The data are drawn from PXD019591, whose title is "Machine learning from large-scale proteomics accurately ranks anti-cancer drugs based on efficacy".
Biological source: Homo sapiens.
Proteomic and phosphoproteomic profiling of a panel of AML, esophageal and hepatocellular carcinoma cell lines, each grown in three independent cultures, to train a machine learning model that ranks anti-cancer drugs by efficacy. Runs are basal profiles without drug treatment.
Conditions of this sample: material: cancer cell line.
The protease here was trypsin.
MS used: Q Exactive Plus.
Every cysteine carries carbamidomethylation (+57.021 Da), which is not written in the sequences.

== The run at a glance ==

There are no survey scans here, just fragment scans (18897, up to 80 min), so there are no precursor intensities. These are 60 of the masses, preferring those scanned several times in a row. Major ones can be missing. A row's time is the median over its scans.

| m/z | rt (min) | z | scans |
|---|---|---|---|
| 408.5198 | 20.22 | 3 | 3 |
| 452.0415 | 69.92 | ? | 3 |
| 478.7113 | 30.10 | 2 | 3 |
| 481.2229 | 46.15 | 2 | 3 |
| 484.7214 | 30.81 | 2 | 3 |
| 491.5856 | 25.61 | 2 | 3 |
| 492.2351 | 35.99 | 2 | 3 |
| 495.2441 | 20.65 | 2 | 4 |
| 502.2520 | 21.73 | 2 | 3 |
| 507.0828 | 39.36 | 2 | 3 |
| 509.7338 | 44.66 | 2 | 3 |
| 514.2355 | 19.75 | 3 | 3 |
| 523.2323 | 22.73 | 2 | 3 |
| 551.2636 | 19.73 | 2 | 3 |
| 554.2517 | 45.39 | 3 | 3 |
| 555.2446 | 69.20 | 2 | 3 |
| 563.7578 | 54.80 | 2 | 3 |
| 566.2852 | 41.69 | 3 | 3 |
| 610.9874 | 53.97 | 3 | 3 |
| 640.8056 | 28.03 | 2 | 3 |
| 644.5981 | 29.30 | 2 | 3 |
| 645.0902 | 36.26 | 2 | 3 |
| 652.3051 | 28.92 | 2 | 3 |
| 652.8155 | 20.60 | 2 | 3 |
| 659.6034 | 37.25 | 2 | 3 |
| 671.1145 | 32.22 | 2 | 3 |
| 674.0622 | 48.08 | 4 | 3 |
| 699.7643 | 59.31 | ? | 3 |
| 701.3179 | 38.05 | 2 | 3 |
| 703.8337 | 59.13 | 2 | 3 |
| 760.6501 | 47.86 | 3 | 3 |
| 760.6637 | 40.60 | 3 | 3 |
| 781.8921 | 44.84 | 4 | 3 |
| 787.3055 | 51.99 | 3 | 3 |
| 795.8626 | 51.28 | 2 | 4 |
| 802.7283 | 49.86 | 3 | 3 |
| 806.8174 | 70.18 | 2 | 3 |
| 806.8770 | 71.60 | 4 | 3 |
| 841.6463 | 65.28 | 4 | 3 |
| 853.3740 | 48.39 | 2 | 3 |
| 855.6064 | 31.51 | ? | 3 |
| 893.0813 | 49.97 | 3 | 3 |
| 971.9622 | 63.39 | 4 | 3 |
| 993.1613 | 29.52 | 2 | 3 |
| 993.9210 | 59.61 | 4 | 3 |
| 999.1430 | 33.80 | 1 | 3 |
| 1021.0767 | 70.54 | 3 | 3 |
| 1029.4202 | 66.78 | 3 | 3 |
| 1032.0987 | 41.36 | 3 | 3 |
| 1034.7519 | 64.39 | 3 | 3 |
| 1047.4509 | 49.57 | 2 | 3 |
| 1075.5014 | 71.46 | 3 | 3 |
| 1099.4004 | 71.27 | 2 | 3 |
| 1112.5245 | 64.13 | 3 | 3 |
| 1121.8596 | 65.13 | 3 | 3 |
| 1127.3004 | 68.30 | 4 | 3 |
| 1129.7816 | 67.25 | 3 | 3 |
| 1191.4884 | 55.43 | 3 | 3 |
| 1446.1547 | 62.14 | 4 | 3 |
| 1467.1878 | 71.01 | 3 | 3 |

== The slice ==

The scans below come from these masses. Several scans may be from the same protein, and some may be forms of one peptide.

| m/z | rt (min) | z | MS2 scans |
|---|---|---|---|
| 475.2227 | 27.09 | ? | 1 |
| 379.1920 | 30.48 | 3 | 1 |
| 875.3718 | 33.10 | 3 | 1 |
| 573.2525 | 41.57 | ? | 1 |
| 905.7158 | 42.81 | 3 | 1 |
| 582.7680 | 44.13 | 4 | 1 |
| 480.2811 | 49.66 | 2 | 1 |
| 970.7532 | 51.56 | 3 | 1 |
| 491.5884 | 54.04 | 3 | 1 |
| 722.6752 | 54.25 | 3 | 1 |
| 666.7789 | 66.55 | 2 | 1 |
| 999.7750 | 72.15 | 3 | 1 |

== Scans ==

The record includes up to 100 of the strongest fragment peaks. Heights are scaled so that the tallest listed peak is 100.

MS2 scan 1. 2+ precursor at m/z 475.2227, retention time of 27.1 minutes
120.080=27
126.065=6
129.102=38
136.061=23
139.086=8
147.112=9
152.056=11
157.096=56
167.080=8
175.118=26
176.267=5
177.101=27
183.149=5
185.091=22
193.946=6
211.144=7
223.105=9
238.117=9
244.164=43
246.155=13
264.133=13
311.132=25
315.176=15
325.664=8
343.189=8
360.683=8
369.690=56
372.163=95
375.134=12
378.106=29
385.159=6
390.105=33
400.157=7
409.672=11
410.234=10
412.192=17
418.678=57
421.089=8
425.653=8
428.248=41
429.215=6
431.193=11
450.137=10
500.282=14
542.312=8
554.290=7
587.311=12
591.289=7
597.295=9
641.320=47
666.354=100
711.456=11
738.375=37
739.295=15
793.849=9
What each peak is: y1 at 147.112, y2 at 244.164, y4 at 428.248, y7 at 739.295, y8²⁺ at 418.678, b2 at 211.144, y1-H2O at 129.102, y4-H2O at 410.234, y6-H3PO4 at 554.290, y7-H3PO4 at 641.320, y8-H3PO4 at 738.375, y8-H3PO4²⁺ at 369.690, y8-H2O²⁺ at 409.672, a2 at 183.149
Best match: LPSGS(+79.97)PSPK (prob. 80%); or LPS(+79.97)GSPSPK (prob. 15%)
Source protein: Ubiquitin carboxyl-terminal hydrolase 36 (USP36, Q9P275)

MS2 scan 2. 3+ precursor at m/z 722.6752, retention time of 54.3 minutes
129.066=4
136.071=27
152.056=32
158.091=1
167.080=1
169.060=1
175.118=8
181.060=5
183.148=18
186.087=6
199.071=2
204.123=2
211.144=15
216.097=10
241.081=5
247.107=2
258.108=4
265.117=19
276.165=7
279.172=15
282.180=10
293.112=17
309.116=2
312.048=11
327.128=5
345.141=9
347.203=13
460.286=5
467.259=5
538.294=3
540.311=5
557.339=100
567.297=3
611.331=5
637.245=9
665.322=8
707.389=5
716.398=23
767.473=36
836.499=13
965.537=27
What each peak is: y1 at 175.118, y2 at 276.165, y3 at 347.203, y4 at 460.286, y5 at 557.339, y5²⁺ at 279.172, y7 at 767.473, b2 at 293.112, b5 at 637.245, y1-NH3 at 158.091, y5-NH3 at 540.311, y8-H3PO4 at 836.499, y9-H3PO4 at 965.537, y12-H3PO4²⁺ at 611.331, y14-H3PO4²⁺ at 716.398, a2 at 265.117, AG internal at 129.066, PL-CO internal at 183.148, GQ internal at 186.087, PL internal at 211.144, SQ internal at 216.097, QE internal at 258.108, PLA internal at 282.180, ESQ-H2O internal at 327.128, ESQ internal at 345.141, PLAGQ internal at 467.259
Best match: YESQEPLAGQES(+79.97)PLPLATR (prob. 99%)
Source protein: 182 kDa tankyrase-1-binding protein (TNKS1BP1, Q9C0C2)

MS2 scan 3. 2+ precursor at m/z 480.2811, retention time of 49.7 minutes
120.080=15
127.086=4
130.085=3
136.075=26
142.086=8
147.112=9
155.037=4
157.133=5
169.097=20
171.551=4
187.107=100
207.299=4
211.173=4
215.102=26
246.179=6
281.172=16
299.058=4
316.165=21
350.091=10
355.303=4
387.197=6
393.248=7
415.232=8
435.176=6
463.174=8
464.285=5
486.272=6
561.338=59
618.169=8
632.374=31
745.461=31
What each peak is: y1 at 147.112, y2 at 246.179, y3 at 393.248, y4 at 464.285, y5 at 561.338, y5²⁺ at 281.172, y6 at 632.374, y7 at 745.461, b2 at 215.102, y1-NH3 at 130.085, a2 at 187.107, AP internal at 169.097, PAF internal at 316.165, PAFV internal at 415.232, imm F at 120.080
Best match: DVIAPAFVK (prob. 99%)
Source protein: Enolase 1 (ENO1, P00924, Saccharomyces cerevisiae), a common contaminant

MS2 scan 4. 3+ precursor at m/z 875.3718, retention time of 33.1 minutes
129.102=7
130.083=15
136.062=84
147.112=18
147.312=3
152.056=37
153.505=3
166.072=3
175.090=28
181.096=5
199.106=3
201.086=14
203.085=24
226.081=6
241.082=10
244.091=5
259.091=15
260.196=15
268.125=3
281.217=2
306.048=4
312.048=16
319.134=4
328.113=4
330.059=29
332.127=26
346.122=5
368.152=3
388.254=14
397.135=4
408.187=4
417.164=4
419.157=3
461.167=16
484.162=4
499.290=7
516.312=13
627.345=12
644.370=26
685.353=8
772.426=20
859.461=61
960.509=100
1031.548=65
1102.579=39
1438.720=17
What each peak is: y1 at 147.112, y2 at 260.196, y3 at 388.254, y4 at 516.312, y5 at 644.370, y6 at 772.426, y7 at 859.461, y8 at 960.509, y9 at 1031.548, y10 at 1102.579, b2 at 203.085, b3 at 332.127, b4 at 461.167, y1-H2O at 129.102, y4-NH3 at 499.290, y5-NH3 at 627.345, y13-H3PO4²⁺ at 685.353, a2 at 175.090, PT-H2O internal at 181.096, PT internal at 199.106, AE internal at 201.086, EE-H2O internal at 241.082, EE internal at 259.091, EES-H2O internal at 328.113, EES internal at 346.122
Best match: MAEESSSSSSSSS(+79.97)PTAATSQQQQLK (prob. 85%); or anything else (prob. 15%)
Source protein: Cullin-4B (CUL4B, Q13620)

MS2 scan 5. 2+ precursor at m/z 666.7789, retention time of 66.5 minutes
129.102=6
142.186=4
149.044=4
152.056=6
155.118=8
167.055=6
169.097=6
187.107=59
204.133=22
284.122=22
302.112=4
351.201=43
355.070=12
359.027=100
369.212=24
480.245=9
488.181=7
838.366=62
What each peak is: y2 at 204.133, y3 at 351.201, y4 at 480.245, y7 at 838.366, y1-H2O at 129.102, b3-H3PO4 at 284.122, a2 at 187.107, DW internal at 302.112, GDWE internal at 488.181
Best match: DVS(+79.97)LGDWEFGK (prob. 99%)
Source protein: 182 kDa tankyrase-1-binding protein (TNKS1BP1, Q9C0C2)

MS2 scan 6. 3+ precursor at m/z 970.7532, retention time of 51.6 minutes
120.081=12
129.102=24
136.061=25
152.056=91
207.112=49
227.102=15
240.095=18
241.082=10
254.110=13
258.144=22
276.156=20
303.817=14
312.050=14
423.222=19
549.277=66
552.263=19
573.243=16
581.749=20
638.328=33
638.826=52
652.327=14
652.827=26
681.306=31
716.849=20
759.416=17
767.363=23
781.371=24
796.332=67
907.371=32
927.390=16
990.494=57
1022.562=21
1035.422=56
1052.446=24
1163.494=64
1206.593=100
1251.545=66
What each peak is: y2 at 276.156, y3 at 423.222, y4 at 552.263, y5 at 681.306, y6 at 796.332, y8 at 1052.446, y10 at 1251.545, b5 at 549.277, b7 at 759.416, b10 at 990.494, y1-H2O at 129.102, y2-H2O at 258.144, y7-NH3 at 907.371, y8-NH3 at 1035.422, y9-NH3 at 1163.494, y9-H2O²⁺ at 581.749, b12-H3PO4 at 1206.593, b13-H3PO4²⁺ at 652.327, b14-H3PO4²⁺ at 716.849, b15-H3PO4²⁺ at 781.371, a2 at 207.112, PE internal at 227.102, imm F at 120.081
Best match: SFGTRPLSSGFS(+79.97)PEEAQQQDEEFEK (prob. 95%)
Source protein: 182 kDa tankyrase-1-binding protein (TNKS1BP1, Q9C0C2)

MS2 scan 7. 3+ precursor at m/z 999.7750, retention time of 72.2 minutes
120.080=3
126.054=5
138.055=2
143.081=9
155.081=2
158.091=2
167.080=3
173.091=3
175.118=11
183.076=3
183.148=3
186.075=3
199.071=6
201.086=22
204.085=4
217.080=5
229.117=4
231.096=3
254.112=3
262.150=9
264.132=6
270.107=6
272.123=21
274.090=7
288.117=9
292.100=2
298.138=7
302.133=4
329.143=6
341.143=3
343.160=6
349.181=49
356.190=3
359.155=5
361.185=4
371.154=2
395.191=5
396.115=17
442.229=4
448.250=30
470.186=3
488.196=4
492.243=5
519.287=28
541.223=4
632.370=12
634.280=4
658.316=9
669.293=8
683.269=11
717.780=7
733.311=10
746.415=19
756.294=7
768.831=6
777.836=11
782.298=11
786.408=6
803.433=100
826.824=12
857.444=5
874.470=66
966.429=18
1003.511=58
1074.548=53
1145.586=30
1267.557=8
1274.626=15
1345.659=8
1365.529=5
What each peak is: y1 at 175.118, y2 at 262.150, y3 at 349.181, y4 at 448.250, y5 at 519.287, y6 at 632.370, y7 at 746.415, y8 at 803.433, y9 at 874.470, y10 at 1003.511, y11 at 1074.548, y12 at 1145.586, y13 at 1274.626, y14 at 1345.659, b2 at 229.117, b3 at 396.115, b12 at 1365.529, y1-NH3 at 158.091, y8-NH3 at 786.408, y9-NH3 at 857.444, b3-H3PO4 at 298.138, b4-H3PO4 at 395.191, b5-H3PO4 at 492.243, b7-H3PO4 at 756.294, b9-H3PO4 at 966.429, b12-H3PO4 at 1267.557, AA internal at 143.081, EA-CO internal at 173.091, EA-H2O internal at 183.076, SE-H2O internal at 199.071, EA internal at 201.086, SE internal at 217.080, TE internal at 231.096, EAA-H2O internal at 254.112, EAS-H2O internal at 270.107, EAA internal at 272.123, EAS internal at 288.117, TEA internal at 302.133, AEAG internal at 329.143, AAEA internal at 343.160, AGNL internal at 356.190, ASEA internal at 359.155, PPPS(+79.97)PI internal at 669.293
Best match: LDS(+79.97)PPPS(+79.97)PITEASEAAEAAEAGNLAVSSR (prob. 98%)
Source protein: 182 kDa tankyrase-1-binding protein (TNKS1BP1, Q9C0C2)

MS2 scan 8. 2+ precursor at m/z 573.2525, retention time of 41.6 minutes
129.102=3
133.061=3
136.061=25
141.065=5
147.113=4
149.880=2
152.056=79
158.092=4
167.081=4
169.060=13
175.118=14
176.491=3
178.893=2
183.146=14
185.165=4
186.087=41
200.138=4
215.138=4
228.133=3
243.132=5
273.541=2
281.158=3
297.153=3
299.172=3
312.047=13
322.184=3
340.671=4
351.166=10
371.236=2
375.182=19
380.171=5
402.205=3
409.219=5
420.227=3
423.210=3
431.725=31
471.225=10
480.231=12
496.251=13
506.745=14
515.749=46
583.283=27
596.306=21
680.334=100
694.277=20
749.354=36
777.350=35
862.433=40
What each peak is: y1 at 175.118, y2 at 322.184, y3 at 409.219, y4 at 496.251, y5 at 583.283, y6 at 680.334, y6²⁺ at 340.671, b2 at 186.087, b3 at 299.172, y7-H3PO4 at 749.354, y7-H3PO4²⁺ at 375.182, y8-H3PO4 at 862.433, y8-H3PO4²⁺ at 431.725, b2-NH3 at 169.060, b3-H2O at 281.158, a2 at 158.092, NL-CO internal at 200.138, NL internal at 228.133
Best match: ANLS(+79.97)PSSSFR (prob. 99%)
Source protein: Rho guanine nucleotide exchange factor 19 (ARHGEF19, Q8IW93)

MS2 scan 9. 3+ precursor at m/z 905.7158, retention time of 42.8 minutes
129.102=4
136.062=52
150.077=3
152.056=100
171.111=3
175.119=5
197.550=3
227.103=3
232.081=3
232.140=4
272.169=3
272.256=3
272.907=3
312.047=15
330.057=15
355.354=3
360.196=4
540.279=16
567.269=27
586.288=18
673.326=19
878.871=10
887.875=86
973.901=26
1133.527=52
What each peak is: y1 at 175.119, y2 at 232.140, y3 at 360.196, y5 at 586.288, y6 at 673.326, y10 at 1133.527, y10²⁺ at 567.269, y16-H3PO4²⁺ at 887.875, y18-H3PO4²⁺ at 973.901, b7-H2O at 540.279, GL internal at 171.111, PE internal at 227.103
Best match: ATGSAGLLGDPECEGS(+79.97)PPEHSPEQGR (prob. 90%)
Source protein: Brefeldin A-inhibited guanine nucleotide-exchange protein 3 (ARFGEF3, Q5TH69)

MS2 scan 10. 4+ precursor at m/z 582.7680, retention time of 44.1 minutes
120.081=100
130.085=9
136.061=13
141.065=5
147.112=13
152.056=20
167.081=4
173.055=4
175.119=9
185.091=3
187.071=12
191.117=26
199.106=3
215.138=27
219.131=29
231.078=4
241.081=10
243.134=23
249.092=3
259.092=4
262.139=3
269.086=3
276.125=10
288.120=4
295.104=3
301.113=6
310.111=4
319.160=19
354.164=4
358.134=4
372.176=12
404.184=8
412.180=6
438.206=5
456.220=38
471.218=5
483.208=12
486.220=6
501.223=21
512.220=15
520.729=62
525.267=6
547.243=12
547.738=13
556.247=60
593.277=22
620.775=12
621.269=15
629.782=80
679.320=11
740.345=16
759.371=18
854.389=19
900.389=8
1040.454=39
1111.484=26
What each peak is: y1 at 147.112, y2 at 262.139, y3 at 319.160, y4 at 456.220, y5 at 593.277, y6 at 740.345, y7 at 854.389, y9 at 1040.454, y9²⁺ at 520.729, y10 at 1111.484, y10²⁺ at 556.247, y11²⁺ at 629.782, y12²⁺ at 679.320, b2 at 243.134, b3 at 372.176, b4 at 501.223, b8 at 900.389, y1-NH3 at 130.085, y4-H2O at 438.206, y9-NH3²⁺ at 512.220, y10-H2O²⁺ at 547.243, y10-NH3²⁺ at 547.738, y11-H2O²⁺ at 620.775, y11-NH3²⁺ at 621.269, b3-H2O at 354.164, b4-H2O at 483.208, a2 at 215.138, GD internal at 173.055, GE internal at 187.071, EE-H2O internal at 241.081, EE internal at 259.092, DNA internal at 301.113, GDNA internal at 358.134, imm F at 120.081
Best match: IEEELGDNAVFAGENFHHGDK (prob. 99%)
Source protein: Enolase 1 (ENO1, P00924, Saccharomyces cerevisiae), a common contaminant

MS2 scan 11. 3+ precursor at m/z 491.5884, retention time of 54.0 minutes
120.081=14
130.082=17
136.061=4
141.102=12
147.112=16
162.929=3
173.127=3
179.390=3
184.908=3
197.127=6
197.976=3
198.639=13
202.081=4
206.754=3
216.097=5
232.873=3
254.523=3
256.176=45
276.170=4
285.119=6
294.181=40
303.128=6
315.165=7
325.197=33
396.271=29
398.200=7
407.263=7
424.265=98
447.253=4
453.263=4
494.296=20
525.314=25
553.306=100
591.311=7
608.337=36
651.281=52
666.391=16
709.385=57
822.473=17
What each peak is: y1 at 147.112, y2 at 294.181, y3 at 407.263, y4 at 494.296, y5 at 608.337, y6 at 709.385, y7 at 822.473, b2 at 256.176, b5 at 651.281, y2-H2O at 276.170, y5-NH3 at 591.311, b2-NH3²⁺ at 120.081, b3-H3PO4 at 325.197, b4-H3PO4 at 424.265, b5-H3PO4 at 553.306, b6-H3PO4 at 666.391, NS internal at 202.081, TN internal at 216.097, TNS-H2O internal at 285.119, TNS internal at 303.128, NSL internal at 315.165
Best match: RVS(+79.97)VELTNSLFK (prob. 99%)
Source protein: Junction plakoglobin (JUP, P14923)

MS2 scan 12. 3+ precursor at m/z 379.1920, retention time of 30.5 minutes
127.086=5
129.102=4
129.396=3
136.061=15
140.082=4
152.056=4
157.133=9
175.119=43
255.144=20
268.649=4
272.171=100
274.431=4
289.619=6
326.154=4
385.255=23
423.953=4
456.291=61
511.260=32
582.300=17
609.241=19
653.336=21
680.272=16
What each peak is: y1 at 175.119, y2 at 272.171, y3 at 385.255, y4 at 456.291, b5 at 609.241, b6 at 680.272, y2-NH3 at 255.144, b2-NH3²⁺ at 127.086, b5-H3PO4 at 511.260, b6-H3PO4 at 582.300, b7-H3PO4 at 653.336
Best match: LRS(+79.97)DGAAIPR (prob. 99%)
Source protein: SLIT-ROBO Rho GTPase-activating protein 3 (SRGAP3, O43295)

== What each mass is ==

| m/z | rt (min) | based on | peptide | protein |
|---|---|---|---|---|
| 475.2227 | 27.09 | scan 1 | LPSGS(+79.97)PSPK (site uncertain) | USP36 |
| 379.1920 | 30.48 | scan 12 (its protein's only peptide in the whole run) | LRS(+79.97)DGAAIPR | SRGAP3 (rests on one peptide) |
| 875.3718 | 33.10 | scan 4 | MAEESSSSSSSSS(+79.97)PTAATSQQQQLK | CUL4B |
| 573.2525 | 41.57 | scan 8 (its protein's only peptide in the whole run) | ANLS(+79.97)PSSSFR | ARHGEF19 (rests on one peptide) |
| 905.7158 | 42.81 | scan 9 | ATGSAGLLGDPECEGS(+79.97)PPEHSPEQGR | ARFGEF3 |
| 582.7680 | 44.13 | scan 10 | IEEELGDNAVFAGENFHHGDK | ENO1 of Saccharomyces cerevisiae, a contaminant |
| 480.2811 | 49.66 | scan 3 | DVIAPAFVK | ENO1 of Saccharomyces cerevisiae, a contaminant |
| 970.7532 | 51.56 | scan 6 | SFGTRPLSSGFS(+79.97)PEEAQQQDEEFEK | TNKS1BP1 |
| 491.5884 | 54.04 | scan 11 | RVS(+79.97)VELTNSLFK | JUP |
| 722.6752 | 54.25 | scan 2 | YESQEPLAGQES(+79.97)PLPLATR | TNKS1BP1 |
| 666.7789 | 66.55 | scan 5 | DVS(+79.97)LGDWEFGK | TNKS1BP1 |
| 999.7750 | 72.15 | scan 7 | LDS(+79.97)PPPS(+79.97)PITEASEAAEAAEAGNLAVSSR | TNKS1BP1 |

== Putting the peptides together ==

- Scans 2, 5, 6 and 7: 4 peptides of 182 kDa tankyrase-1-binding protein (TNKS1BP1, Q9C0C2). These scans cover residues 492-520, 590-608, 880-890 and 976-1000 of its 1729 residues.
- Scans 3 and 10: 2 peptides of Enolase 1 (ENO1, P00924, Saccharomyces cerevisiae), a common contaminant. These scans cover residues 71-79 and 416-436 of its 437 residues.